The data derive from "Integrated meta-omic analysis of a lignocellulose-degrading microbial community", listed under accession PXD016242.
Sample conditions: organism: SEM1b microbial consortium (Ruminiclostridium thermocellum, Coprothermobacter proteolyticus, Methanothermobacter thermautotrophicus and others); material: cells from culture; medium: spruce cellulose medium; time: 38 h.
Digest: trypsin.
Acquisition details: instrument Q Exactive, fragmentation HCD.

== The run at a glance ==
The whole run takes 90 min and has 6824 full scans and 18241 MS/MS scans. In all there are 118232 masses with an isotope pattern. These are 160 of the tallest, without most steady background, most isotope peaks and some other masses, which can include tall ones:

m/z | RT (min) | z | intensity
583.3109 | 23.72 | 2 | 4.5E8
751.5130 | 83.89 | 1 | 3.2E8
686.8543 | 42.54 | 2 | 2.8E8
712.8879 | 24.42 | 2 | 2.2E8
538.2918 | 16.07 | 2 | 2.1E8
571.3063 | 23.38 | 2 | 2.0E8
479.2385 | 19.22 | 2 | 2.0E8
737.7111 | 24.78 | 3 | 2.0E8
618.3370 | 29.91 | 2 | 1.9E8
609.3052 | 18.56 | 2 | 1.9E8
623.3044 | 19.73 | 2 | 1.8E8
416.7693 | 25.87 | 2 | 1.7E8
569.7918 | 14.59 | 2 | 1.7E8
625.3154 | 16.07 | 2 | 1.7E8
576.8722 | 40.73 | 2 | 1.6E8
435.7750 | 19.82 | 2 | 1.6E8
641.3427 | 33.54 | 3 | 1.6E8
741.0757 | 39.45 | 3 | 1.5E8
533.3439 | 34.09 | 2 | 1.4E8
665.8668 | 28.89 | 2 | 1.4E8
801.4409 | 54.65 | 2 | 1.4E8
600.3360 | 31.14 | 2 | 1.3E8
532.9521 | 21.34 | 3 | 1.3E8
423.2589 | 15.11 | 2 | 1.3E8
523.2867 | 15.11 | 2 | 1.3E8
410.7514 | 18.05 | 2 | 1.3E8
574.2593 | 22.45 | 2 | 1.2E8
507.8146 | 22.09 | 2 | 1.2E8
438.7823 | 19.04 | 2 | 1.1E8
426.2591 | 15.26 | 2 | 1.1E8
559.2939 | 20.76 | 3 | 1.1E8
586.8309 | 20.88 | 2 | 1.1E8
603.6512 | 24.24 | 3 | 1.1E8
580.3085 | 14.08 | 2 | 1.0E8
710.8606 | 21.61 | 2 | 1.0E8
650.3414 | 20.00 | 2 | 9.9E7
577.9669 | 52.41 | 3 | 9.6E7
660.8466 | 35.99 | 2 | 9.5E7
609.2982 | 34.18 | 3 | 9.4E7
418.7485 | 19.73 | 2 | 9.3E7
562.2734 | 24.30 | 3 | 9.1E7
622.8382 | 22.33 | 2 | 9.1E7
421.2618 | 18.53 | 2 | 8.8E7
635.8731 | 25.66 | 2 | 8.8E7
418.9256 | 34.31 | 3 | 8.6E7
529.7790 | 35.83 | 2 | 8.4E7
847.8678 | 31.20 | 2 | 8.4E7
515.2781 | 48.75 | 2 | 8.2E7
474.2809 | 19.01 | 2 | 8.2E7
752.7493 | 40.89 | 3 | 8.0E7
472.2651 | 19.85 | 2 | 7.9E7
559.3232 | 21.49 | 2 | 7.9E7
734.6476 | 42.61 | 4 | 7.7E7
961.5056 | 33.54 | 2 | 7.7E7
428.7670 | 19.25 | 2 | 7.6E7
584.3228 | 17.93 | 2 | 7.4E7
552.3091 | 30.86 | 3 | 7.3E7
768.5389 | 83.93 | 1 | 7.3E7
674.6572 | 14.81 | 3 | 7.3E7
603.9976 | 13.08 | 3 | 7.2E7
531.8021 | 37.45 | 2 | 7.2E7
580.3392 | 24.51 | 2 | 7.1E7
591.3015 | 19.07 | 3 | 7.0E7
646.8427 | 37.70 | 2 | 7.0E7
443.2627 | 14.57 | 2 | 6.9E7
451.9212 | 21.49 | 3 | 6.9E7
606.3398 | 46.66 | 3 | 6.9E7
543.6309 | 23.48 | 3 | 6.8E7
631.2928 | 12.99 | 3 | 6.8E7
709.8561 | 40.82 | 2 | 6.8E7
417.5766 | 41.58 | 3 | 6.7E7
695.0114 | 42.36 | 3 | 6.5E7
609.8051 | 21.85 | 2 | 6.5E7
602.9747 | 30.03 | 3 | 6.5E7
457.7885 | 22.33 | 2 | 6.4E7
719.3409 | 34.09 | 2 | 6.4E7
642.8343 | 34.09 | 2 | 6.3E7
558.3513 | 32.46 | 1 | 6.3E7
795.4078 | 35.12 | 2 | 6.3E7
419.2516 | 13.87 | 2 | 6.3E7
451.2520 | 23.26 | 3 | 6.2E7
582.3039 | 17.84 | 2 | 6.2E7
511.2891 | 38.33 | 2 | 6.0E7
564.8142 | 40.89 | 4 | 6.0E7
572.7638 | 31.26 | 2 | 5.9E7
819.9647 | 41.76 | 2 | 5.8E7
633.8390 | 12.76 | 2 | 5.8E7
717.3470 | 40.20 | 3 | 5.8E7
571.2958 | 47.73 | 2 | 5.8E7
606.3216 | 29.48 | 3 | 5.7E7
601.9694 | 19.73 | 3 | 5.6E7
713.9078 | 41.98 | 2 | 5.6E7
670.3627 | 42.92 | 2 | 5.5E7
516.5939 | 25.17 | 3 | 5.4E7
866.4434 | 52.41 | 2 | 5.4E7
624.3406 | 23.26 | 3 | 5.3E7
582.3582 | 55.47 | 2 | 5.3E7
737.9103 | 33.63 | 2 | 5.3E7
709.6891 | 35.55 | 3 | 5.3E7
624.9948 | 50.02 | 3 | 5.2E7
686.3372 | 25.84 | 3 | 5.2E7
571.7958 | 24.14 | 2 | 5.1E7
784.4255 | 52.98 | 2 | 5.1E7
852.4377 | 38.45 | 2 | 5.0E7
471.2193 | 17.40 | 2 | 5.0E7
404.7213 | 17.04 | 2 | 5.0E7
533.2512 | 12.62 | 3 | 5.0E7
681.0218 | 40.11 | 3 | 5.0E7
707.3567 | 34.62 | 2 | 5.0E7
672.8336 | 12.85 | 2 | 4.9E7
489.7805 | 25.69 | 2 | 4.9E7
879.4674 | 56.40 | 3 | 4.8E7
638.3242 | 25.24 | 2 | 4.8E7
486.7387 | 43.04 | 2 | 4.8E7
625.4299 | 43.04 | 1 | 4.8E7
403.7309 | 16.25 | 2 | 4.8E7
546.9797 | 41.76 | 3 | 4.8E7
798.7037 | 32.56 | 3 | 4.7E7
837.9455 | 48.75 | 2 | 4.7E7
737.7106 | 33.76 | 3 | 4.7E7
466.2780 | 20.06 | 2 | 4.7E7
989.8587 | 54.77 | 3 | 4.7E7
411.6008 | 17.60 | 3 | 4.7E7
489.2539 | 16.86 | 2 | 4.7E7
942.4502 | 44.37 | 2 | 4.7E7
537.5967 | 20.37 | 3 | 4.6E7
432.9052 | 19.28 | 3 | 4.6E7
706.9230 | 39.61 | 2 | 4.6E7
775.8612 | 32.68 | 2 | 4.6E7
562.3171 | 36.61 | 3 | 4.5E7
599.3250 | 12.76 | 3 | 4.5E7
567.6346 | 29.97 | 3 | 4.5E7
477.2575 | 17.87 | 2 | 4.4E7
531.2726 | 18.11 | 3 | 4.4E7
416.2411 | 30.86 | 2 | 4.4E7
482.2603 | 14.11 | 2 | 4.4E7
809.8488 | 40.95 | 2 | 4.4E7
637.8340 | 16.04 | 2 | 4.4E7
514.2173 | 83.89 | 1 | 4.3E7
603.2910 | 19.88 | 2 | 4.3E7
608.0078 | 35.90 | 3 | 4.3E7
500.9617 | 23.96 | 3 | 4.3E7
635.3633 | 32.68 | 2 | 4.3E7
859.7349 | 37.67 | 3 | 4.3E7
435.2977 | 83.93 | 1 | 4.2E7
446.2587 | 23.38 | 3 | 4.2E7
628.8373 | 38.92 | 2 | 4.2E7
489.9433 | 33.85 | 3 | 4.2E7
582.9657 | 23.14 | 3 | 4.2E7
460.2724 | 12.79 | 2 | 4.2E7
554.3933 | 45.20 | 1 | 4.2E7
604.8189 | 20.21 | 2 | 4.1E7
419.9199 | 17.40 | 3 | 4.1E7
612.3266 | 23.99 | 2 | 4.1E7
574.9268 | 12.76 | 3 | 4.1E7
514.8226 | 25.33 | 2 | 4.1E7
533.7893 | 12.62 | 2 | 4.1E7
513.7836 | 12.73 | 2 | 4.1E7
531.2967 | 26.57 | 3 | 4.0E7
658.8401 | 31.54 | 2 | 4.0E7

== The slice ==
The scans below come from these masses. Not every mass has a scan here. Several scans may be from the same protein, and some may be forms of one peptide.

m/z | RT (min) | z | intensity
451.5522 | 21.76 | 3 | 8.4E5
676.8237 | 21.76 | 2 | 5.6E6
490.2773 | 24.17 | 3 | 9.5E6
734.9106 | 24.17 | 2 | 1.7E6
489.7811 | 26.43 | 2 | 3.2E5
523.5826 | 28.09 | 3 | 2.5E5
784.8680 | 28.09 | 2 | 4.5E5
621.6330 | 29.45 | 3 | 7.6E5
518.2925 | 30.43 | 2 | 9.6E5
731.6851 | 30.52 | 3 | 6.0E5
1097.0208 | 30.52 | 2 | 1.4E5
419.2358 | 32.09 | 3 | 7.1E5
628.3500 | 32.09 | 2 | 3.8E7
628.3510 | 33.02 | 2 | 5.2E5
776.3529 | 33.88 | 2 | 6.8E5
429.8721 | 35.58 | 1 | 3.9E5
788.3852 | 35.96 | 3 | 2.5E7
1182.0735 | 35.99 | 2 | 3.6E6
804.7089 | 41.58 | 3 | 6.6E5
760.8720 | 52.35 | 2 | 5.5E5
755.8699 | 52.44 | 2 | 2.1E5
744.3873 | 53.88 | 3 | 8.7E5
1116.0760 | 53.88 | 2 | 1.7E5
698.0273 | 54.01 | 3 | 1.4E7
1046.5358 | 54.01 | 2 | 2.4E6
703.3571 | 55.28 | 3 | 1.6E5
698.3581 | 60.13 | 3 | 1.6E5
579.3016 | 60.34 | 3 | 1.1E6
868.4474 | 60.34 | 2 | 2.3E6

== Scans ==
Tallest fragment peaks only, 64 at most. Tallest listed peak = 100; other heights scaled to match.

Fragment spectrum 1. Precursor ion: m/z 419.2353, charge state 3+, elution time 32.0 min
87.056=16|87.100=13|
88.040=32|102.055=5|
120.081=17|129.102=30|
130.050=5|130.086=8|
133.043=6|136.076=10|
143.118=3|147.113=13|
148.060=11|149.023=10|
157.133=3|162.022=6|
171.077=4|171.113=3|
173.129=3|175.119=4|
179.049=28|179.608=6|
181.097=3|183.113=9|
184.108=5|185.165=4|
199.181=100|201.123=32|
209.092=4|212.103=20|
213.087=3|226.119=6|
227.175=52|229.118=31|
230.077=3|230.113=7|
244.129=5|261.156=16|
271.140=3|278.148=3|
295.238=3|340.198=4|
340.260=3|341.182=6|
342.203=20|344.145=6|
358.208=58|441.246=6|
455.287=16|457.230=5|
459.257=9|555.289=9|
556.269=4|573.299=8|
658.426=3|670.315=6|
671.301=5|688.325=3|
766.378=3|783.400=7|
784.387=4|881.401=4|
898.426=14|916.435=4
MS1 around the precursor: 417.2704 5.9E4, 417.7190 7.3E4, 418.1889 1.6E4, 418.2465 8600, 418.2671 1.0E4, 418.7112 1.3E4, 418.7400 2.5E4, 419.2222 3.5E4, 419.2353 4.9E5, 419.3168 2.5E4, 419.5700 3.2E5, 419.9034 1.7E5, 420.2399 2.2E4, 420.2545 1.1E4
What it could be: {"LLIDLDNTPNK": 0.99}
What each peak is: imm. N at 87.06, imm. D at 88.04, y1-18 at 129.10, y1-17 at 130.09, y1 at 147.11, y3^2+ at 179.61, internal PN-28 at 184.11, a2 at 199.18, internal ID-28 at 201.12, internal PN at 212.10, b2 at 227.18, internal ID at 229.12, internal DN at 230.08, y2-17 at 244.13, y2 at 261.16, y5-18^2+ at 278.15, y3-18 at 340.20, b3 at 340.26, y3-17 at 341.18, internal LID at 342.20, internal DLD at 344.15, y3 at 358.21, y4-18 at 441.25, b4 at 455.29, internal IDLD at 457.23, y4 at 459.26, y5-18 at 555.29, y5-17 at 556.27, y5 at 573.30, y6-18 at 670.32, y6-17 at 671.30, y6 at 688.33, y7-18 at 783.40, y7-17 at 784.39, y8-18 at 898.43, y8 at 916.44

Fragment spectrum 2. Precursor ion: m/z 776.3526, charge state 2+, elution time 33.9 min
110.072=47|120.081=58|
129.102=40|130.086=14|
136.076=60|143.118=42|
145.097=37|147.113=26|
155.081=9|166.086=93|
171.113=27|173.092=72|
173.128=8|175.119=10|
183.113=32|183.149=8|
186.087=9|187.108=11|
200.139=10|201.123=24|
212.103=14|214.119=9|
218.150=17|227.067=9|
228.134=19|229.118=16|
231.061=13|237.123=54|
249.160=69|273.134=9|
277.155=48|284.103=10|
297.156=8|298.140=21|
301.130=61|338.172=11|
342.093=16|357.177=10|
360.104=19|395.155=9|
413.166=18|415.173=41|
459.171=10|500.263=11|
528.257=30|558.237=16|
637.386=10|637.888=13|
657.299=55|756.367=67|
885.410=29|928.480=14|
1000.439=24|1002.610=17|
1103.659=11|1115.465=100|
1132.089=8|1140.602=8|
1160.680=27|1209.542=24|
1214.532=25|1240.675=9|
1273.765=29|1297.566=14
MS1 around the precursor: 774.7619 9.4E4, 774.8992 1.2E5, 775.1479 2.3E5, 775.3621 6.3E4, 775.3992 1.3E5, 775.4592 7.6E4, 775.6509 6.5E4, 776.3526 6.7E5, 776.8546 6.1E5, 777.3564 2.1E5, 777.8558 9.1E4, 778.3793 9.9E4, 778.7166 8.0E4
What it could be: {"YHNIEVEDDVTAF": 0.99}
What each peak is: imm. H at 110.07, imm. F at 120.08, imm. Y at 136.08, internal TA-28 at 145.10, internal TA-18 at 155.08, y1 at 166.09, internal TA at 173.09, internal VT-28 at 173.13, internal VT-18 at 183.11, internal NI-28 at 200.14, internal VT at 201.12, internal NI at 228.13, internal EV at 229.12, internal DD at 231.06, y2 at 237.12, a2 at 273.13, b2 at 301.13, y3 at 338.17, internal EDD-18 at 342.09, internal NIE at 357.18, internal EDD at 360.10, b3 at 415.17, internal VEDD at 459.17, a4 at 500.26, b4 at 528.26, b9^2+ at 558.24, b5 at 657.30, b6 at 756.37, b7 at 885.41, b8 at 1000.44, b9 at 1115.47, b10 at 1214.53, b11-18 at 1297.57

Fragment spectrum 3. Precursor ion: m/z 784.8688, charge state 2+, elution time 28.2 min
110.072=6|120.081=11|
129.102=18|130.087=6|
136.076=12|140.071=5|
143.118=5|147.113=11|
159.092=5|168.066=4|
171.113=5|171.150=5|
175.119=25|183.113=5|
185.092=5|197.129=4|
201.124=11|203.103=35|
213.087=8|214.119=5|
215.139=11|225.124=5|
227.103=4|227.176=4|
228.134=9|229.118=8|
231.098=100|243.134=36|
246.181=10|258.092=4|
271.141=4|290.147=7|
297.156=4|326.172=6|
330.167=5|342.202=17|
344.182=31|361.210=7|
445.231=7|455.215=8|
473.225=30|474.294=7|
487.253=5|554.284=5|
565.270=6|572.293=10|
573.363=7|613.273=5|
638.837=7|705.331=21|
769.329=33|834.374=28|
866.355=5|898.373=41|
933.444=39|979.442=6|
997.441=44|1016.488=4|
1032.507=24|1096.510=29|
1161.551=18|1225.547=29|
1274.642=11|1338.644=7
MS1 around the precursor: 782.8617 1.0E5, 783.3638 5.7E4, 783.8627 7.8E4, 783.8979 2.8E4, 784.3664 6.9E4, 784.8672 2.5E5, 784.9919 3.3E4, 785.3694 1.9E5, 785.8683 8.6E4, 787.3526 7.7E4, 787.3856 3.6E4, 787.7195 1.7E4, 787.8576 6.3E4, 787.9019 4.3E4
What it could be: {"TELEVVEGM(+15.99)QFDR": 0.99}
What each peak is: imm. F at 120.08, y1 at 175.12, internal EV-28 at 201.12, a2 at 203.10, b2-18 at 213.09, internal EL-28 at 215.14, internal EL-18 at 225.12, internal EV at 229.12, b2 at 231.10, internal EL at 243.13, y2 at 290.15, b3-18 at 326.17, internal LEV at 342.20, b3 at 344.18, a4 at 445.23, b4-18 at 455.22, b4 at 473.23, b5-18 at 554.28, y4 at 565.27, b5 at 572.29, y6-64 at 705.33, y6 at 769.33, y7-64 at 834.37, y7 at 898.37, y8-64 at 933.44, y8 at 997.44, y9-64 at 1032.51, y9 at 1096.51, y10-64 at 1161.55, y10 at 1225.55, y11-64 at 1274.64, y11 at 1338.64

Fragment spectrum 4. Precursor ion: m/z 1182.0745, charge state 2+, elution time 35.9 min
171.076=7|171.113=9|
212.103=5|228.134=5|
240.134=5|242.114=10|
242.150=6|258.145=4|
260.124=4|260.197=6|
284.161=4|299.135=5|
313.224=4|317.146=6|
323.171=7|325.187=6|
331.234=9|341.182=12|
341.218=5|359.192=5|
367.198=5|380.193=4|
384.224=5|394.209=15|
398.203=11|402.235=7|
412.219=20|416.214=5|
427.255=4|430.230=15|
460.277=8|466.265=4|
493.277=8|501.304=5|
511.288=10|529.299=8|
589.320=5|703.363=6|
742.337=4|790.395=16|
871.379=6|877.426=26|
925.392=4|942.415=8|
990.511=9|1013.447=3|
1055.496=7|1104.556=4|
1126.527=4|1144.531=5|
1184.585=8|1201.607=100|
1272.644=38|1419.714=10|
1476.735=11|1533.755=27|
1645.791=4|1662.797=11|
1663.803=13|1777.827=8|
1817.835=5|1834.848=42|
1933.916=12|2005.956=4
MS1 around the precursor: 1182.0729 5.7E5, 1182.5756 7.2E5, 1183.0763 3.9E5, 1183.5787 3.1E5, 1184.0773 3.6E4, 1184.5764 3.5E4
What it could be: {"GLSTAVGDEGGFAPNLSSNEEAIK": 0.99}
What each peak is: b2 at 171.11, internal PN at 212.10, internal NL at 228.13, b3-18 at 240.13, internal STA-18 at 242.11, b3 at 258.15, internal STA at 260.12, y2 at 260.20, y3-18 at 313.22, internal PNL at 325.19, y3 at 331.23, b4-18 at 341.18, b4 at 359.19, a5 at 402.24, b5-18 at 412.22, b5 at 430.23, y4 at 460.28, a6 at 501.30, b6-18 at 511.29, b6 at 529.30, y5 at 589.32, y6 at 703.36, y7 at 790.40, y8 at 877.43, y9 at 990.51, y10 at 1104.56, b13-18 at 1144.53, y11-17 at 1184.59, y11 at 1201.61, y12 at 1272.64, y13 at 1419.71, y14 at 1476.74, y15 at 1533.76, y16 at 1662.80, y16 M+1 at 1663.80, y17 at 1777.83, y18-17 at 1817.84, y18 at 1834.85, y19 at 1933.92

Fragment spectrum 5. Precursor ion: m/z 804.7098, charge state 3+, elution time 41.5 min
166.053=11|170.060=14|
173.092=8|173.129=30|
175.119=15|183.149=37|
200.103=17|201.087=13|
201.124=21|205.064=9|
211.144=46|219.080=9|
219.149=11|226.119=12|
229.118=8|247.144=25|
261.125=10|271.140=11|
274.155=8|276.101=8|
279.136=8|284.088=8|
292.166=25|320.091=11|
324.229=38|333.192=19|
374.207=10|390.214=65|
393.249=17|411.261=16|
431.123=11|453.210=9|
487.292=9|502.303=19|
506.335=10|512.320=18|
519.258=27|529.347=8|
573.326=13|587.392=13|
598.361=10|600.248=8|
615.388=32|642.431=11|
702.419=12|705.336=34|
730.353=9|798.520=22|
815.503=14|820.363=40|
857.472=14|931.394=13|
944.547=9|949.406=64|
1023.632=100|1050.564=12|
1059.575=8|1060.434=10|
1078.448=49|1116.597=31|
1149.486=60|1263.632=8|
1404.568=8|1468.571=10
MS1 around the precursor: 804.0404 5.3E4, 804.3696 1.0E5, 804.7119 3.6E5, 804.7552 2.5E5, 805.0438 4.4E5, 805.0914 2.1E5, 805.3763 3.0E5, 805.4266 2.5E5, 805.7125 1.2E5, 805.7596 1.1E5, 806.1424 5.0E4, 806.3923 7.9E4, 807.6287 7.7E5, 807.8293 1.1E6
What it could be: {"KYPIISIEDGM(+15.99)AEEDWEGWK": 0.99}
What each peak is: internal AE-28 at 173.09, internal IS-28 at 173.13, internal PI-28 at 183.15, internal AE at 201.09, internal IS at 201.12, internal GM(+15.99) at 205.06, internal PI at 211.14, internal M(+15.99)A at 219.08, internal YP at 261.13, b2-18 at 274.16, internal GM(+15.99)A at 276.10, b2 at 292.17, internal DGM(+15.99) at 320.09, internal PII at 324.23, y2 at 333.19, internal YPI at 374.21, y3 at 390.21, internal PIIS at 411.26, internal YPII at 487.29, b4 at 502.30, y4 at 519.26, a5 at 587.39, b5-17 at 598.36, b5 at 615.39, b6 at 702.42, y5 at 705.34, b7 at 815.50, y6 at 820.36, y7-18 at 931.39, b8 at 944.55, y7 at 949.41, b9 at 1059.58, y8-18 at 1060.43, y8 at 1078.45, b10 at 1116.60, y9 at 1149.49, b11 at 1263.63, y12-64 at 1404.57, y12 at 1468.57

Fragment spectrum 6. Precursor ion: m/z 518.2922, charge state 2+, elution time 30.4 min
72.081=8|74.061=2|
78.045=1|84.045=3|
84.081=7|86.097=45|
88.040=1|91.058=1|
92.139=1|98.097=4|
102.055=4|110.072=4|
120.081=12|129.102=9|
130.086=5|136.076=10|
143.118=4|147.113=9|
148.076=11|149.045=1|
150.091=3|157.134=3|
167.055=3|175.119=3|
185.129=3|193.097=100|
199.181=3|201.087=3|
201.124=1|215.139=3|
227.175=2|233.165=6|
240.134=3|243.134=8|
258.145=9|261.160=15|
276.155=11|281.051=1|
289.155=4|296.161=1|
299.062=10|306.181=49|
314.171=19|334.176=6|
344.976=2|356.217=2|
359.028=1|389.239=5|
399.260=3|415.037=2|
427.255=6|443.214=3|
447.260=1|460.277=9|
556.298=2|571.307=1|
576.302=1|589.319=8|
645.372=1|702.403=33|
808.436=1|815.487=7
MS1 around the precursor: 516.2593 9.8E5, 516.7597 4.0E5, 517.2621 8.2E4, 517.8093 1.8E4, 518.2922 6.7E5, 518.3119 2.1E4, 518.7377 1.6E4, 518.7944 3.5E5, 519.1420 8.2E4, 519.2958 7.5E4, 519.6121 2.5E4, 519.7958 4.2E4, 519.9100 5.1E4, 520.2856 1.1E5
What it could be: {"(+57.02)-YIIEAIEK": 0.90}
What each peak is: imm. E-18 at 84.05, imm. K-17 at 84.08, imm. L/I at 86.10, imm. E at 102.06, y1-18 at 129.10, y1-17 at 130.09, imm. Y at 136.08, y1 at 147.11, internal AI-28 at 157.13, internal AI at 185.13, a1 at 193.10, internal II-28 at 199.18, internal EA at 201.09, internal IE-28 at 215.14, internal II at 227.18, internal IE at 243.13, y2-18 at 258.15, y2 at 276.16, internal IEA-18 at 296.16, a2 at 306.18, internal IEA at 314.17, b2 at 334.18, internal IIE at 356.22, y3 at 389.24, internal IIEA at 427.26, internal EAIE at 443.21, b3 at 447.26, y4 at 460.28, y5-18 at 571.31, b4 at 576.30, y5 at 589.32, y6 at 702.40, y7 at 815.49

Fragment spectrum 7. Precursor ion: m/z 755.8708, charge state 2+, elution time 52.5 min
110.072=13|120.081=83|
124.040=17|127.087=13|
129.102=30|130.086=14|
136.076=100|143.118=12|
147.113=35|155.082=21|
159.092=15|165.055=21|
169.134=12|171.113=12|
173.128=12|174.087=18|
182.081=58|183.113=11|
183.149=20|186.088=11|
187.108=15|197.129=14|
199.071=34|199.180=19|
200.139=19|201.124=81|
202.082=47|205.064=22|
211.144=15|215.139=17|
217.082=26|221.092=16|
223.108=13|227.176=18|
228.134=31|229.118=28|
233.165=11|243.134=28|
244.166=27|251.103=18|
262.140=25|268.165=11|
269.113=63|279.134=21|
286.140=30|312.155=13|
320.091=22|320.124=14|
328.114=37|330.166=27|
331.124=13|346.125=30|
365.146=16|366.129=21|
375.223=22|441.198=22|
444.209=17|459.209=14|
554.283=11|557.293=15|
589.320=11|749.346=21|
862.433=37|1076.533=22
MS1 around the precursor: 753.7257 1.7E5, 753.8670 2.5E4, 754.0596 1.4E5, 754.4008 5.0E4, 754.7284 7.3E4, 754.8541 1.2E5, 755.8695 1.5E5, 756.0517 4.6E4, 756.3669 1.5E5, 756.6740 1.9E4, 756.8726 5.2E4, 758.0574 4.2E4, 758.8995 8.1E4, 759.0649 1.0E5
What it could be: unassigned

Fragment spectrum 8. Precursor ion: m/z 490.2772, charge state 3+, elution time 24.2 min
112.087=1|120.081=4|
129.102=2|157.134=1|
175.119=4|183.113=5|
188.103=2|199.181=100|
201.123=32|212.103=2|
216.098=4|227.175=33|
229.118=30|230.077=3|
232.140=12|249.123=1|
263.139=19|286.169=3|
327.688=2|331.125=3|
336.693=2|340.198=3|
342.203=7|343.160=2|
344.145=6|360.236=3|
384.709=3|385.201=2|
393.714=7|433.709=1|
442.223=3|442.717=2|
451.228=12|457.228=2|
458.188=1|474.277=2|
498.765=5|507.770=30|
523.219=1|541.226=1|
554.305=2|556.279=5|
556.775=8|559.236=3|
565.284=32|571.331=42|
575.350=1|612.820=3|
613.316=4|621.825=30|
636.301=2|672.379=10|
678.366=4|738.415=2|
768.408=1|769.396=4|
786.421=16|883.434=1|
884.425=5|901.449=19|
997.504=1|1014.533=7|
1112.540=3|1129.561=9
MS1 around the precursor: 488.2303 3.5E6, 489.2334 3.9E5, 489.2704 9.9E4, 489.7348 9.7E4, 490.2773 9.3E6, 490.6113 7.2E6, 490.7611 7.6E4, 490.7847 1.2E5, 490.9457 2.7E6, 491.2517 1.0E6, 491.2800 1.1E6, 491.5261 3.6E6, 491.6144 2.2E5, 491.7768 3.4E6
Against scan 1, this peptide measures about 213.13 Da heavier. Shared peaks include scan 1's b2. Shifted by that mass, divided by the ion's charge: scan 1's y1 to 360.24 (y3 here), y2 to 474.28 (y4 here), y3 to 571.33 (y5 here), y3^2+ to 286.17 (y5^2+ here), y4 to 672.38 (y6 here).
What it could be: {"LLIDLDNTPNKGR": 0.99}
What each peak is: imm. R-17 at 112.09, y1 at 175.12, internal NT-28 at 188.10, a2 at 199.18, internal ID-28 at 201.12, internal PN at 212.10, internal NT at 216.10, b2 at 227.18, internal ID at 229.12, internal DN at 230.08, y2 at 232.14, y5^2+ at 286.17, y6-18^2+ at 327.69, internal DNT at 331.13, y6^2+ at 336.69, internal PNK at 340.20, internal LID at 342.20, internal LDN at 343.16, internal DLD at 344.15, y3 at 360.24, y7-18^2+ at 384.71, y7-17^2+ at 385.20, y7^2+ at 393.71, y8-18^2+ at 442.22, y8-17^2+ at 442.72, y8^2+ at 451.23, internal IDLD at 457.23, internal DLDN at 458.19, y4 at 474.28, y9-18^2+ at 498.77, y9^2+ at 507.77, y5-17 at 554.31, y10-18^2+ at 556.28, y10-17^2+ at 556.78, y10^2+ at 565.28, y5 at 571.33, y11-18^2+ at 612.82, y11-17^2+ at 613.32, y11^2+ at 621.83, y6 at 672.38, y12^2+ at 678.37, y7-18 at 768.41, y7-17 at 769.40, y7 at 786.42, y8-18 at 883.43, y8-17 at 884.43, y8 at 901.45, y9-17 at 997.50, y9 at 1014.53, y10-17 at 1112.54, y10 at 1129.56

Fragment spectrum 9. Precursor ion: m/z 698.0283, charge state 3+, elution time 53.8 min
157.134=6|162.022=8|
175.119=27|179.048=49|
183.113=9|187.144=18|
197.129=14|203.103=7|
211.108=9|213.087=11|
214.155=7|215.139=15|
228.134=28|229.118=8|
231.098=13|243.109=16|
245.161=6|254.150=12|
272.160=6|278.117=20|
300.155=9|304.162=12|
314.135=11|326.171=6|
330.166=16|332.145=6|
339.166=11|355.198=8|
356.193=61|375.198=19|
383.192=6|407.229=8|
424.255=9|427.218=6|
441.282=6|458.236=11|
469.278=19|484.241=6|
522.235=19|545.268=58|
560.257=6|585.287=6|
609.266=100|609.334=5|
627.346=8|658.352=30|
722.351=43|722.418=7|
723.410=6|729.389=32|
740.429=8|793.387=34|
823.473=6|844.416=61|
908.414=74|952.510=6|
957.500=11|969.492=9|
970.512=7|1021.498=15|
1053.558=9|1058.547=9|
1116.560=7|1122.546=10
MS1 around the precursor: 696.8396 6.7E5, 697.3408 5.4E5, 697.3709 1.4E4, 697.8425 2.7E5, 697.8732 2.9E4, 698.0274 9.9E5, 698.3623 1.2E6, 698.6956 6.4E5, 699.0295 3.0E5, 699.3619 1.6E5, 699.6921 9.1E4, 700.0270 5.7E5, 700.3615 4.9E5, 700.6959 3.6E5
What it could be: {"LNQIGTLTETLDAISM(+15.99)AER": 0.99}
What each peak is: y1 at 175.12, internal TL-28 at 187.14, internal TL-18 at 197.13, internal TE-28 at 203.10, b2-17 at 211.11, internal TE-18 at 213.09, internal TL at 215.14, b2 at 228.13, internal LD at 229.12, internal TE at 231.10, internal NQ at 243.11, internal IGT-18 at 254.15, internal IGT at 272.16, internal LDA at 300.16, y2 at 304.16, internal TET-18 at 314.14, internal TLD at 330.17, internal TET at 332.15, b3-17 at 339.17, b3 at 356.19, y3 at 375.20, a4 at 441.28, y4-64 at 458.24, b4 at 469.28, y4 at 522.24, y5-64 at 545.27, y5 at 609.27, b6-18 at 609.33, b6 at 627.35, y6-64 at 658.35, y6 at 722.35, b7-18 at 722.42, b7-17 at 723.41, y7-64 at 729.39, b7 at 740.43, y7 at 793.39, b8-18 at 823.47, y8-64 at 844.42, y8 at 908.41, b9-18 at 952.51, y9-64 at 957.50, b9 at 970.51, y9 at 1021.50, b10-18 at 1053.56, y10-64 at 1058.55, y10 at 1122.55

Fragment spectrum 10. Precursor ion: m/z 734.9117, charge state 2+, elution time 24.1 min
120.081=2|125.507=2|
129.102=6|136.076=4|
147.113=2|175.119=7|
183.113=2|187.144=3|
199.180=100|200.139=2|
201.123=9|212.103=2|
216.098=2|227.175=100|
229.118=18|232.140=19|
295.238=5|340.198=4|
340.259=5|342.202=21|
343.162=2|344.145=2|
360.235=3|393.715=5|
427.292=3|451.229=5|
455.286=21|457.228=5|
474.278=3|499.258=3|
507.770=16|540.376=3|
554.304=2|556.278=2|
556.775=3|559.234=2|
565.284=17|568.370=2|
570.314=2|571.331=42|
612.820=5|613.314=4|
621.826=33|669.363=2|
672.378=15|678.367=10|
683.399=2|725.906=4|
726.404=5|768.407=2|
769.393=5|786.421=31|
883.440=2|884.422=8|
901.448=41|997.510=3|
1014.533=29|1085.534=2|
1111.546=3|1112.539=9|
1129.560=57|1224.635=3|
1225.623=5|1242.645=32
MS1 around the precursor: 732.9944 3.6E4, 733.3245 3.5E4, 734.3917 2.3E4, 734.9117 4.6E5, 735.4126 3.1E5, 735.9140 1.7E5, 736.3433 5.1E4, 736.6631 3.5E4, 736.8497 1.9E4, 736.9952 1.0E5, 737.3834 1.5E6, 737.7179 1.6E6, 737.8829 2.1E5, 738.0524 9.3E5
Same neutral mass as scan 8, at another charge and at about the same time. Recurring here: that scan's y8, y8^2+, y9, y9^2+, y10, y10^2+, y11^2+ and y12^2+.
What it could be: {"LLIDLDNTPNKGR": 0.99}
What each peak is: y1 at 175.12, a2 at 199.18, internal ID-28 at 201.12, internal PN at 212.10, internal NT at 216.10, b2 at 227.18, internal ID at 229.12, y2 at 232.14, internal PNK at 340.20, b3 at 340.26, internal LID at 342.20, internal LDN at 343.16, internal DLD at 344.15, y3 at 360.24, y7^2+ at 393.72, a4 at 427.29, y8^2+ at 451.23, b4 at 455.29, internal IDLD at 457.23, y4 at 474.28, y9-17^2+ at 499.26, y9^2+ at 507.77, a5 at 540.38, y5-17 at 554.30, y10-18^2+ at 556.28, y10-17^2+ at 556.78, y10^2+ at 565.28, b5 at 568.37, y5 at 571.33, y11-18^2+ at 612.82, y11-17^2+ at 613.31, y11^2+ at 621.83, y12-18^2+ at 669.36, y6 at 672.38, y12^2+ at 678.37, b6 at 683.40, parent-18^2+ at 725.91, parent-18^2+ M+1 at 726.40, y7-18 at 768.41, y7-17 at 769.39, y7 at 786.42, y8-18 at 883.44, y8-17 at 884.42, y8 at 901.45, y9-17 at 997.51, y9 at 1014.53, y10-18 at 1111.55, y10-17 at 1112.54, y10 at 1129.56, y11-18 at 1224.64, y11-17 at 1225.62, y11 at 1242.65

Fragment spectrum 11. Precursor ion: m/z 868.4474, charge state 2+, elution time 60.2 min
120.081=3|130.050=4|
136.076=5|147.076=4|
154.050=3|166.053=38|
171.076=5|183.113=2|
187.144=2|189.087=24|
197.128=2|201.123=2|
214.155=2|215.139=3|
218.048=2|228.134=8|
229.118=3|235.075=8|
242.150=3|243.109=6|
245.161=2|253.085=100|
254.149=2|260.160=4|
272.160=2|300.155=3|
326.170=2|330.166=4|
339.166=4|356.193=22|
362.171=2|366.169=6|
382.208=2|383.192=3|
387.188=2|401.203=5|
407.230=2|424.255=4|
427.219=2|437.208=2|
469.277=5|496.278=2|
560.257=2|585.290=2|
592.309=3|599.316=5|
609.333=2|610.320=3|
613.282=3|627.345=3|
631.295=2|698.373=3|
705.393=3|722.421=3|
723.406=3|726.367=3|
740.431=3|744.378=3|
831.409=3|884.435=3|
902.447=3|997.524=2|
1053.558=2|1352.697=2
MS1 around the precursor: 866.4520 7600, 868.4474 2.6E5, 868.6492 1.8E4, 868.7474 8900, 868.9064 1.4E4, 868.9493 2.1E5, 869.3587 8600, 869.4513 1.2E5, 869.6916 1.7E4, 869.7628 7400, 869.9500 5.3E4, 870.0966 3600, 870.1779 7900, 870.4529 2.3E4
Relative to scan 9, the neutral mass is about 356.18 Da lighter. The peaks in common include scan 9's b2, b3, b4, b6 and b7. Moved by the same mass: that scan's y4 to 166.05 (y1 here), y5 to 253.09 (y2 here), y6 to 366.17 (y3 here), y7 to 437.21 (y4 here).
What it could be: {"LNQIGTLTETLDAISM(+15.99)": 0.99}
What each peak is: y1 at 166.05, internal IS-18 at 183.11, internal TL-28 at 187.14, y2-64 at 189.09, internal TL-18 at 197.13, internal IS at 201.12, internal QI-28 at 214.16, internal TL at 215.14, b2 at 228.13, internal LD at 229.12, y2-18 at 235.08, internal QI at 242.15, internal NQ at 243.11, y2 at 253.09, internal IGT-18 at 254.15, internal IGT at 272.16, internal LDA at 300.16, internal TLD at 330.17, b3-17 at 339.17, b3 at 356.19, y3 at 366.17, internal DAIS at 387.19, internal TLDA at 401.20, y4 at 437.21, b4 at 469.28, b6-18 at 609.33, b6-17 at 610.32, b6 at 627.35, b7-18 at 722.42, b7-17 at 723.41, b7 at 740.43, y8-64 at 831.41, b10-18 at 1053.56, b13-18 at 1352.70

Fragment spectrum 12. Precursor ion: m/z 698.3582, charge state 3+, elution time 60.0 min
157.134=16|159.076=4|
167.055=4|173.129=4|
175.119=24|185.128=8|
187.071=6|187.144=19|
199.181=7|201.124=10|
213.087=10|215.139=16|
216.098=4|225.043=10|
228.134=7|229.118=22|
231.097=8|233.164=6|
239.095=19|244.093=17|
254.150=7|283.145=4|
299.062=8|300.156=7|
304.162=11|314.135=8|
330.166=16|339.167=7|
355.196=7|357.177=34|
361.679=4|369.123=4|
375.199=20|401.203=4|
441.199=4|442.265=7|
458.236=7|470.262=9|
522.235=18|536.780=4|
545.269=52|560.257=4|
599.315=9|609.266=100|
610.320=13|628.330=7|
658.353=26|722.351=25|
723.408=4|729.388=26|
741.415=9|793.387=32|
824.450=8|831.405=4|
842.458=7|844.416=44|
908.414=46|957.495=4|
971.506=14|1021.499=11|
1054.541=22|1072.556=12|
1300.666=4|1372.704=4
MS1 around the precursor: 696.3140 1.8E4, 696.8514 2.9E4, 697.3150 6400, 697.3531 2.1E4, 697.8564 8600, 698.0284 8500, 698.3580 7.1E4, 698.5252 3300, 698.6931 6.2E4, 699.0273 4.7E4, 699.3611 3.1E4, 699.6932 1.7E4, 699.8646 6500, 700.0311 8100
Relative to scan 9, the neutral mass is about 0.99 Da heavier. Shared peaks include scan 9's y2, y3, y4, y5, y6, y7, y8 and y9. Shifted by that mass: scan 9's b2 to 229.12, b3 to 357.18, b4 to 470.26, b6 to 628.33, b7 to 741.42.
What it could be: {"LN(+0.98)QIGTLTETLDAISM(+15.99)AER": 0.70, "LNQ(+0.98)IGTLTETLDAISM(+15.99)AER": 0.30}
What each peak is for the leading candidate: internal AI-28 at 157.13, internal GT at 159.08, y1 at 175.12, internal AI at 185.13, internal DA at 187.07, internal TL-28 at 187.14, a2 at 201.12, internal TE-18 at 213.09, internal TL at 215.14, internal N(+0.98)Q-28 at 216.10, b2 at 229.12, internal TE at 231.10, internal N(+0.98)Q at 244.09, internal LDA at 300.16, y2 at 304.16, internal TLD at 330.17, b3-18 at 339.17, b3 at 357.18, y6^2+ at 361.68, y3 at 375.20, internal TLDA at 401.20, a4 at 442.27, y4-64 at 458.24, b4 at 470.26, y4 at 522.24, y5-64 at 545.27, y5 at 609.27, b6-18 at 610.32, b6 at 628.33, y6-64 at 658.35, y6 at 722.35, b7-18 at 723.41, y7-64 at 729.39, b7 at 741.42, y7 at 793.39, b8-18 at 824.45, b8 at 842.46, y8-64 at 844.42, y8 at 908.41, y9-64 at 957.50, b9 at 971.51, y9 at 1021.50, b10-18 at 1054.54, b10 at 1072.56, b12 at 1300.67

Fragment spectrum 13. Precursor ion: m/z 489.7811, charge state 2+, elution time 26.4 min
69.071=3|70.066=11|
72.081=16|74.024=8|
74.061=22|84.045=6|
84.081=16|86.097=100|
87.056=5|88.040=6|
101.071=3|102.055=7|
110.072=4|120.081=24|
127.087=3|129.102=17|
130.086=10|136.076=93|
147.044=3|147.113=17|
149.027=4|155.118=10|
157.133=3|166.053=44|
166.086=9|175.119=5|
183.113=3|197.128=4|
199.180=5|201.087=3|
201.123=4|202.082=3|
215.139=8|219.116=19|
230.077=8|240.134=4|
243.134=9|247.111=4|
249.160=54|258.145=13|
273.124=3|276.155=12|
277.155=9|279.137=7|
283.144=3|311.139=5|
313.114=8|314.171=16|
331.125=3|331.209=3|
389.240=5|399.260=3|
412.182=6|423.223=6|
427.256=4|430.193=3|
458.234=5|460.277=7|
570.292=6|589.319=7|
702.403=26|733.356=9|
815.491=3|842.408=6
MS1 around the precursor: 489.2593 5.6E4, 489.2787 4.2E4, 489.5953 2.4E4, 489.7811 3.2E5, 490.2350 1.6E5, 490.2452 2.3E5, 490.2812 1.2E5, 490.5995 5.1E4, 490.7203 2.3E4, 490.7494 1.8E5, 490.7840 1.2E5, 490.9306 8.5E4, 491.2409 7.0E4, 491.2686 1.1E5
Compared with scan 6, the neutral mass is about 57.02 Da lighter. Shared peaks include scan 6's y1, y2, y3, y4, y5, y6 and y7. Moved by the same mass: scan 6's b2 to 277.16.
What it could be: {"YIIEAIEK": 0.99}
What each peak is: imm. E-18 at 84.05, imm. K-17 at 84.08, imm. L/I at 86.10, imm. E at 102.06, y1-18 at 129.10, y1-17 at 130.09, imm. Y at 136.08, y1 at 147.11, internal EA at 201.09, internal IE-28 at 215.14, internal IE at 243.13, a2 at 249.16, y2-18 at 258.15, y2 at 276.16, b2 at 277.16, internal IEA at 314.17, y3 at 389.24, internal IIEA at 427.26, y4 at 460.28, y5 at 589.32, y6 at 702.40, y7 at 815.49

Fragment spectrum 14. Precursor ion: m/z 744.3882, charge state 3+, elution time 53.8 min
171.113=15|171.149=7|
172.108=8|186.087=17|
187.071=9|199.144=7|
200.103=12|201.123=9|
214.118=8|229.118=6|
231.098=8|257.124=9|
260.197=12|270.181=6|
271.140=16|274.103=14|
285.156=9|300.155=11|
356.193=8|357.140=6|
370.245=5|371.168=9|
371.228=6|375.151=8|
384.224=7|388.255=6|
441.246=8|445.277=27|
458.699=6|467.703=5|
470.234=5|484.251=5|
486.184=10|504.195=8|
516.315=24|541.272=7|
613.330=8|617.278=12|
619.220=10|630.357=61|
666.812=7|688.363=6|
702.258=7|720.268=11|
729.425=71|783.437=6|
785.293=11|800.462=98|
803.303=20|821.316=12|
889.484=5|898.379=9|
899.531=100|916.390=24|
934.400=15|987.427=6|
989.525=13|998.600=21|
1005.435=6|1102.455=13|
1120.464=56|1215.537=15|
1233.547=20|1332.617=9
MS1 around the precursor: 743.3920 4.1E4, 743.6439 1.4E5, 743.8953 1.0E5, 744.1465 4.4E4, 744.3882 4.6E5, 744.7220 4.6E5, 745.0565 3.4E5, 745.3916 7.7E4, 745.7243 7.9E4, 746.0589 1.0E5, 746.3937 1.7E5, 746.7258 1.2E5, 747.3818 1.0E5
What it could be: {"SGETEDTTIADLVVAVNAGQIK": 0.99}
What each peak is: internal VA at 171.11, internal VV-28 at 171.15, internal NA at 186.09, internal GE at 187.07, internal VV at 199.14, internal DL-28 at 201.12, internal VN at 214.12, internal DL at 229.12, internal ET at 231.10, internal AGQ at 257.12, y2 at 260.20, internal VVA at 270.18, b3 at 274.10, internal AVN at 285.16, internal IAD at 300.16, internal AVNA at 356.19, b4-18 at 357.14, y3-18 at 370.25, internal NAGQ at 371.17, y3-17 at 371.23, b4 at 375.15, internal VAVN at 384.22, y3 at 388.26, y4 at 445.28, b5-18 at 486.18, b5 at 504.20, y5 at 516.32, y6-17 at 613.33, b6 at 619.22, y6 at 630.36, b7-18 at 702.26, b7 at 720.27, y7 at 729.43, y8-17 at 783.44, y8 at 800.46, b8-18 at 803.30, b8 at 821.32, y9 at 899.53, b9-18 at 916.39, b9 at 934.40, b10-18 at 987.43, y10 at 998.60, b10 at 1005.44, b11-18 at 1102.46, b11 at 1120.46, b12-18 at 1215.54, b12 at 1233.55, b13 at 1332.62

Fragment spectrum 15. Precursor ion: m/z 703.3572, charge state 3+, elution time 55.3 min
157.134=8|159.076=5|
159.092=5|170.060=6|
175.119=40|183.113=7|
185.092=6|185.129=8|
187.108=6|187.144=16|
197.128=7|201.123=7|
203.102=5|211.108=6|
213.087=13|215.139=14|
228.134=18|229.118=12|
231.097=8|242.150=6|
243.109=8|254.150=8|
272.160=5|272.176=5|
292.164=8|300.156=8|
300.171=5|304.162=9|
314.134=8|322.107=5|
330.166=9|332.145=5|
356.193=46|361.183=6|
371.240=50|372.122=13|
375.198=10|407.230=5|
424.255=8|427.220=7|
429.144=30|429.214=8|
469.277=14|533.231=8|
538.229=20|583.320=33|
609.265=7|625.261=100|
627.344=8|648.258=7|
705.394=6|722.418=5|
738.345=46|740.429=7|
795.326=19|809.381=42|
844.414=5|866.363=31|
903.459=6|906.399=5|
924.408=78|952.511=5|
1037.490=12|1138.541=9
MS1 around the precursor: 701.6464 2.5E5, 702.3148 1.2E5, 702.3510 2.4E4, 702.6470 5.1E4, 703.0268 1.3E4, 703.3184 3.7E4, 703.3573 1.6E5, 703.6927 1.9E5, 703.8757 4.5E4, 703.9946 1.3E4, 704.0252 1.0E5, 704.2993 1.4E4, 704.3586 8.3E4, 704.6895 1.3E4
Relative to scan 9, the neutral mass is about 15.99 Da heavier. The peaks in common include scan 9's b2, b3, b4, b6, b7, y1, y2 and y3. Moved by the same mass: scan 9's y4 to 538.23, y5 to 625.26, y6 to 738.35, y7 to 809.38, y8 to 924.41.
What it could be: {"LNQIGTLTETLDAISM(+31.99)AER": 0.90}
What each peak is: internal AI-28 at 157.13, internal GT at 159.08, y1 at 175.12, internal IS-18 at 183.11, internal AI at 185.13, internal TL-28 at 187.14, internal TL-18 at 197.13, internal IS at 201.12, internal TE-28 at 203.10, b2-17 at 211.11, internal TE-18 at 213.09, internal TL at 215.14, b2 at 228.13, internal LD at 229.12, internal TE at 231.10, internal QI at 242.15, internal NQ at 243.11, internal IGT-18 at 254.15, internal IGT at 272.16, internal LDA at 300.16, y2 at 304.16, internal TET-18 at 314.13, internal SM(+31.99)A at 322.11, internal TLD at 330.17, internal TET at 332.15, b3 at 356.19, y3 at 375.20, b4 at 469.28, y4 at 538.23, y5 at 625.26, b6 at 627.34, b7-18 at 722.42, y6 at 738.35, b7 at 740.43, y7 at 809.38, y8-18 at 906.40, y8 at 924.41, b9-18 at 952.51, y9 at 1037.49, y10 at 1138.54

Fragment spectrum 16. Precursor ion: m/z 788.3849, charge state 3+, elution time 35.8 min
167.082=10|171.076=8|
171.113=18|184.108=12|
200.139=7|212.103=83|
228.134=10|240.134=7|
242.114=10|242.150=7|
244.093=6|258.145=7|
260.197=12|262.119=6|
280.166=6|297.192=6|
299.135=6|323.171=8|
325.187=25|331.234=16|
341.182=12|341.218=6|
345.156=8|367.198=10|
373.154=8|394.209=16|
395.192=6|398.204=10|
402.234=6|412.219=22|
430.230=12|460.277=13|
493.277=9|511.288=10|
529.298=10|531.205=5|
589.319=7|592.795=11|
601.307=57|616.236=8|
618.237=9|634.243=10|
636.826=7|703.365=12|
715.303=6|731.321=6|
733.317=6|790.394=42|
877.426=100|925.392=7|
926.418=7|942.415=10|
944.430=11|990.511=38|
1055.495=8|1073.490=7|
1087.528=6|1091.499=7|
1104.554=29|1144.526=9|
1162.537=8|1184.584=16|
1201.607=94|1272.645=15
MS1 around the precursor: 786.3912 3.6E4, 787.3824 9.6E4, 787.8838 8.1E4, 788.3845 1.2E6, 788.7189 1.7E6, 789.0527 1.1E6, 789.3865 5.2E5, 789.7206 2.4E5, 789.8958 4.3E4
The same neutral mass as scan 4, in a different charge state and at about the same time. Recurring here: that scan's y5, y6, y7, y8, y9, y10, y11 and y12.
What it could be: {"GLSTAVGDEGGFAPNLSSNEEAIK": 0.99}
What each peak is: b2 at 171.11, internal PN-28 at 184.11, internal NL-28 at 200.14, internal PN at 212.10, internal NL at 228.13, b3-18 at 240.13, internal NE at 244.09, b3 at 258.15, y2 at 260.20, internal GGF at 262.12, internal PNL at 325.19, y3 at 331.23, b4-18 at 341.18, a5 at 402.23, b5-18 at 412.22, b5 at 430.23, y4 at 460.28, b6-18 at 511.29, b6 at 529.30, y5 at 589.32, y11-17^2+ at 592.80, y11^2+ at 601.31, y12^2+ at 636.83, y6 at 703.37, y7 at 790.39, y8 at 877.43, b11-18 at 926.42, b11 at 944.43, y9 at 990.51, b12-18 at 1073.49, y10-17 at 1087.53, b12 at 1091.50, y10 at 1104.55, b13-18 at 1144.53, b13 at 1162.54, y11-17 at 1184.58, y11 at 1201.61, y12 at 1272.65

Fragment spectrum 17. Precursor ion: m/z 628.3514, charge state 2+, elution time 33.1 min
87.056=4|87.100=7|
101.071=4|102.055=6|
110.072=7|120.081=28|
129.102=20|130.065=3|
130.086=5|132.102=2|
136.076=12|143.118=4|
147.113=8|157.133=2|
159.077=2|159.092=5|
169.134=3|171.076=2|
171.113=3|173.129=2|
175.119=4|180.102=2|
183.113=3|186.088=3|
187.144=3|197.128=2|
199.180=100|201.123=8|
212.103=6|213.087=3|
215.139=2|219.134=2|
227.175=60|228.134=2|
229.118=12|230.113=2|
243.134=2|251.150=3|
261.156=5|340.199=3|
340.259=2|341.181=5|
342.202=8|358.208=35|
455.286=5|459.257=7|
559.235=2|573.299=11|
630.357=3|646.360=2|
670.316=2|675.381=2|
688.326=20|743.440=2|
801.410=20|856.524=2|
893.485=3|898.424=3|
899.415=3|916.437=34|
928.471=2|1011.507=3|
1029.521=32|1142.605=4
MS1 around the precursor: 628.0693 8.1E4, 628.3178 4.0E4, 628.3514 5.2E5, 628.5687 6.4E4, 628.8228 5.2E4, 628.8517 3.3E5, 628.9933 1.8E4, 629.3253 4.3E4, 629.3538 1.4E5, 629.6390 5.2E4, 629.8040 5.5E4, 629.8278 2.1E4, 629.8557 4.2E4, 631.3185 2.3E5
The same neutral mass as scan 1, in a different charge state. Recurring here: that scan's b4, y1, y2, y3, y4, y5, y6 and y8.
What it could be: {"LLIDLDNTPNK": 0.99}
What each peak is: imm. N at 87.06, y1-18 at 129.10, y1-17 at 130.09, y1 at 147.11, a2 at 199.18, internal ID-28 at 201.12, internal PN at 212.10, b2 at 227.18, internal ID at 229.12, y2 at 261.16, y3-18 at 340.20, b3 at 340.26, y3-17 at 341.18, internal LID at 342.20, y3 at 358.21, b4 at 455.29, y4 at 459.26, y5 at 573.30, y6-18 at 670.32, y6 at 688.33, y7 at 801.41, y8-18 at 898.42, y8-17 at 899.42, y8 at 916.44, y9-18 at 1011.51, y9 at 1029.52, y10 at 1142.61

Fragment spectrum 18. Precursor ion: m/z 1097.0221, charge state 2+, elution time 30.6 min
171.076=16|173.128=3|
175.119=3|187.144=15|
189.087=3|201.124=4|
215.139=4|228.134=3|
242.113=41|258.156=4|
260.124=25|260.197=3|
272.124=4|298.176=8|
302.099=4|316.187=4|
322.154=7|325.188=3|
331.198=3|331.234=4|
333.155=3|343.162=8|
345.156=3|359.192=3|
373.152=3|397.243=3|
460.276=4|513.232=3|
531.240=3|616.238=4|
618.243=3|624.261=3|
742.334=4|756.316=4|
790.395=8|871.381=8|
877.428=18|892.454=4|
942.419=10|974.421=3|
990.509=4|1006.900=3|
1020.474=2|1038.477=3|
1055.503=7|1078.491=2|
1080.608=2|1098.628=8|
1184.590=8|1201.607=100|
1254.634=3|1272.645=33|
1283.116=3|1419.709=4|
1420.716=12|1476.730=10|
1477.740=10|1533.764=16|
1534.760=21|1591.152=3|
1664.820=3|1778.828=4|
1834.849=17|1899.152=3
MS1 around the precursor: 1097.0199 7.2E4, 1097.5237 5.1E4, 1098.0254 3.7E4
Against scan 16, this peptide measures about 170.10 Da lighter. Shared peaks include that scan's y2, y3, y4, y7, y8, y9, y11 and y12. Shifted by that mass: that scan's b5 to 260.12 (b3 here), b6 to 359.19 (b4 here).
What it could be: {"STAVGDEGGFAPNLSSNEEAIK": 0.99}
What each peak is: b2-18 at 171.08, internal LS-28 at 173.13, b2 at 189.09, internal LS at 201.12, internal NL at 228.13, b3-18 at 242.11, b3 at 260.12, y2 at 260.20, internal VGD at 272.12, internal GDE at 302.10, internal PNL at 325.19, a4 at 331.20, y3 at 331.23, internal GGFA at 333.16, internal AVGD at 343.16, b4 at 359.19, y4 at 460.28, b6-18 at 513.23, b6 at 531.24, b9-18 at 756.32, y7 at 790.40, y8 at 877.43, b11-18 at 974.42, y9 at 990.51, y11-17 at 1184.59, y11 at 1201.61, y12-18 at 1254.63, y12 at 1272.65, y13 at 1419.71, y14 at 1476.73, y14 M+1 at 1477.74, y15 at 1533.76, y15 M+1 at 1534.76, y18 at 1834.85

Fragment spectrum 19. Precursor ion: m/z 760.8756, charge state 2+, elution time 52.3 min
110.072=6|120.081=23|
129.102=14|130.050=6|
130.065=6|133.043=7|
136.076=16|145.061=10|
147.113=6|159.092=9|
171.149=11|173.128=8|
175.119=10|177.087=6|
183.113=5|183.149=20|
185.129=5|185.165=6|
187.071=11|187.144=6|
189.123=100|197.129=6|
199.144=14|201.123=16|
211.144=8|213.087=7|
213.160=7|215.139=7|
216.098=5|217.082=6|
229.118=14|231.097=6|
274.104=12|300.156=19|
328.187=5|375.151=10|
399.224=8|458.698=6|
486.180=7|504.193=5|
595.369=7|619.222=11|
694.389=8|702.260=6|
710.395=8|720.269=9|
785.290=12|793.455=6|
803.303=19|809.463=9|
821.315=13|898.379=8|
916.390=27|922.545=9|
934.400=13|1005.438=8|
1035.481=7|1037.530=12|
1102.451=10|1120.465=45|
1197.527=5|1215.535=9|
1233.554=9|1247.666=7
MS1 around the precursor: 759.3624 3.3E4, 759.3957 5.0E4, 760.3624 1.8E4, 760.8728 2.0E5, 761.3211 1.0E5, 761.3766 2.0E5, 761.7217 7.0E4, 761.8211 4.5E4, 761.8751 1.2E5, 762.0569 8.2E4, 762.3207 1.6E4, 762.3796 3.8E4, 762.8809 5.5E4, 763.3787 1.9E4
Compared with scan 14, the neutral mass is about 710.41 Da lighter. Shared peaks include scan 14's b5, b6, b7, b8, b9, b10, b11 and b12. Moved by the same mass: that scan's y9 to 189.12 (y2 here).
What it could be: {"SGETEDTTIADLVVA": 0.99}
What each peak is: b2 at 145.06, internal VV-28 at 171.15, internal IA at 185.13, internal LV-28 at 185.17, internal GE at 187.07, internal TI-28 at 187.14, y2 at 189.12, internal TI-18 at 197.13, internal VV at 199.14, internal DL-28 at 201.12, internal ET-18 at 213.09, internal LV at 213.16, internal TI at 215.14, internal DT at 217.08, internal DL at 229.12, internal ET at 231.10, b3 at 274.10, internal IAD at 300.16, internal DLV at 328.19, b4 at 375.15, internal ADLV at 399.22, b5-18 at 486.18, b5 at 504.19, b6 at 619.22, b7-18 at 702.26, b7 at 720.27, b8-18 at 803.30, b8 at 821.32, b9-18 at 916.39, b9 at 934.40, b10 at 1005.44, b11-18 at 1102.45, b11 at 1120.47, b12-18 at 1215.54, b12 at 1233.55

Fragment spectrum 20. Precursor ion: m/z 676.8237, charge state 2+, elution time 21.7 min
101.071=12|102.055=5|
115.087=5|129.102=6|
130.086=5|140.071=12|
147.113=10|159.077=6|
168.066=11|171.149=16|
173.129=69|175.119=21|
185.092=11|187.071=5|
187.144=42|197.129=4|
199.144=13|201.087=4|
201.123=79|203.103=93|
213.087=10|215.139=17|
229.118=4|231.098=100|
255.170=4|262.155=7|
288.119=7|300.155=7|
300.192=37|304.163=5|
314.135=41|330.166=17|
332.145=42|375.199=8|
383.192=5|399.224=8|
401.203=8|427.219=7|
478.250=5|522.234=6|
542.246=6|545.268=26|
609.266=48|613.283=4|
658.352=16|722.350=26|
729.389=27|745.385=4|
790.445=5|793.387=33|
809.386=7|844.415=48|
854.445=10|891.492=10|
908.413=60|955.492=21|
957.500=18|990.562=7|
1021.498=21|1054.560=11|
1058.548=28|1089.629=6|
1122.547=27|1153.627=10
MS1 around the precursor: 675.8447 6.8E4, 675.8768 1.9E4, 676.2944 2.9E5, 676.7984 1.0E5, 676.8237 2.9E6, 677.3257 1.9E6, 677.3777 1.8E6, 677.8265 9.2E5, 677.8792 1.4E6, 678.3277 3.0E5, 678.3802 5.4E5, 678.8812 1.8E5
Compared with scan 9, the neutral mass is about 739.43 Da lighter. The peaks in common include that scan's y3, y4, y5, y6, y7, y8, y9 and y10.
What it could be: {"TETLDAISM(+15.99)AER": 0.99}
What each peak is: imm. E at 102.06, internal DA-28 at 159.08, internal IS-28 at 173.13, y1 at 175.12, internal DA at 187.07, internal TL-28 at 187.14, internal TL-18 at 197.13, internal AE at 201.09, internal IS at 201.12, a2 at 203.10, b2-18 at 213.09, internal TL at 215.14, internal LD at 229.12, b2 at 231.10, internal LDA at 300.16, y2 at 304.16, b3-18 at 314.14, internal TLD at 330.17, b3 at 332.15, y3 at 375.20, internal TLDA at 401.20, b4-18 at 427.22, y4 at 522.23, b5-18 at 542.25, y5-64 at 545.27, y5 at 609.27, b6-18 at 613.28, y6-64 at 658.35, y6 at 722.35, y7-64 at 729.39, y7 at 793.39, y8-64 at 844.42, y8 at 908.41, y9-64 at 957.50, y9 at 1021.50, y10-64 at 1058.55, y10 at 1122.55

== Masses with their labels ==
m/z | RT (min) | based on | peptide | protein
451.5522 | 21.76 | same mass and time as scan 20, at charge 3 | TETLDAISM(+15.99)AER | eno
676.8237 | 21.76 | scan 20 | TETLDAISM(+15.99)AER | eno
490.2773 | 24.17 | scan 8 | LLIDLDNTPNKGR | eno
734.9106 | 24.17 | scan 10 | LLIDLDNTPNKGR | eno
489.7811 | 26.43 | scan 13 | YIIEAIEK | eno
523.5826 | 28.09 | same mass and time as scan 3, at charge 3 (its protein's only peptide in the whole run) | TELEVVEGM(+15.99)QFDR | groEL (rests on one peptide)
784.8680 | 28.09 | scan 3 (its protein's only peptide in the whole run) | TELEVVEGM(+15.99)QFDR | groEL (rests on one peptide)
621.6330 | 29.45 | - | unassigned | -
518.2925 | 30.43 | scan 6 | (+57.02)-YIIEAIEK | eno
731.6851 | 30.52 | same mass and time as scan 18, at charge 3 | STAVGDEGGFAPNLSSNEEAIK | eno
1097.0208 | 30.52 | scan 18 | STAVGDEGGFAPNLSSNEEAIK | eno
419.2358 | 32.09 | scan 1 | LLIDLDNTPNK | eno
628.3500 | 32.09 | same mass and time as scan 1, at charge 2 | LLIDLDNTPNK | eno
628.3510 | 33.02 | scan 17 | LLIDLDNTPNK | eno
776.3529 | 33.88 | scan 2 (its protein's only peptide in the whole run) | YHNIEVEDDVTAF | Oxidoreductase domain-containing protein (L7VSQ9) (rests on one peptide)
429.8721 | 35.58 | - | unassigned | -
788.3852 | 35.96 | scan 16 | GLSTAVGDEGGFAPNLSSNEEAIK | eno
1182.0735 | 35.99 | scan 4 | GLSTAVGDEGGFAPNLSSNEEAIK | eno
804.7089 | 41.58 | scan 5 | KYPIISIEDGM(+15.99)AEEDWEGWK | eno
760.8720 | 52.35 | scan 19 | SGETEDTTIADLVVA | eno
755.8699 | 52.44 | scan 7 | unassigned | -
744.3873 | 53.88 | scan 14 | SGETEDTTIADLVVAVNAGQIK | eno
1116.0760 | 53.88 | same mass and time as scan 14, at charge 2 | SGETEDTTIADLVVAVNAGQIK | eno
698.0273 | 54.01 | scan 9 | LNQIGTLTETLDAISM(+15.99)AER | eno
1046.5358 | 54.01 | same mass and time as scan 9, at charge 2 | LNQIGTLTETLDAISM(+15.99)AER | eno
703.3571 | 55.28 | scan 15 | LNQIGTLTETLDAISM(+31.99)AER | eno
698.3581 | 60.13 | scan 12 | LN(+0.98)QIGTLTETLDAISM(+15.99)AER (site uncertain) | eno
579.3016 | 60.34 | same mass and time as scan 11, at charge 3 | LNQIGTLTETLDAISM(+15.99) | eno
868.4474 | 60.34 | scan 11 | LNQIGTLTETLDAISM(+15.99) | eno

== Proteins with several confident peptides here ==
- Scans 1, 4, 5, 6, 8, 9, 10, 11, 12, 13, 14, 15, 16, 17, 18, 19 and 20: 11 peptides of Enolase (eno, F4LQU7, Tepidanaerobacter acetatoxydans). These scans cover residues 93-105, 197-228, 278-297, 338-356 and 367-388 of its 428 residues.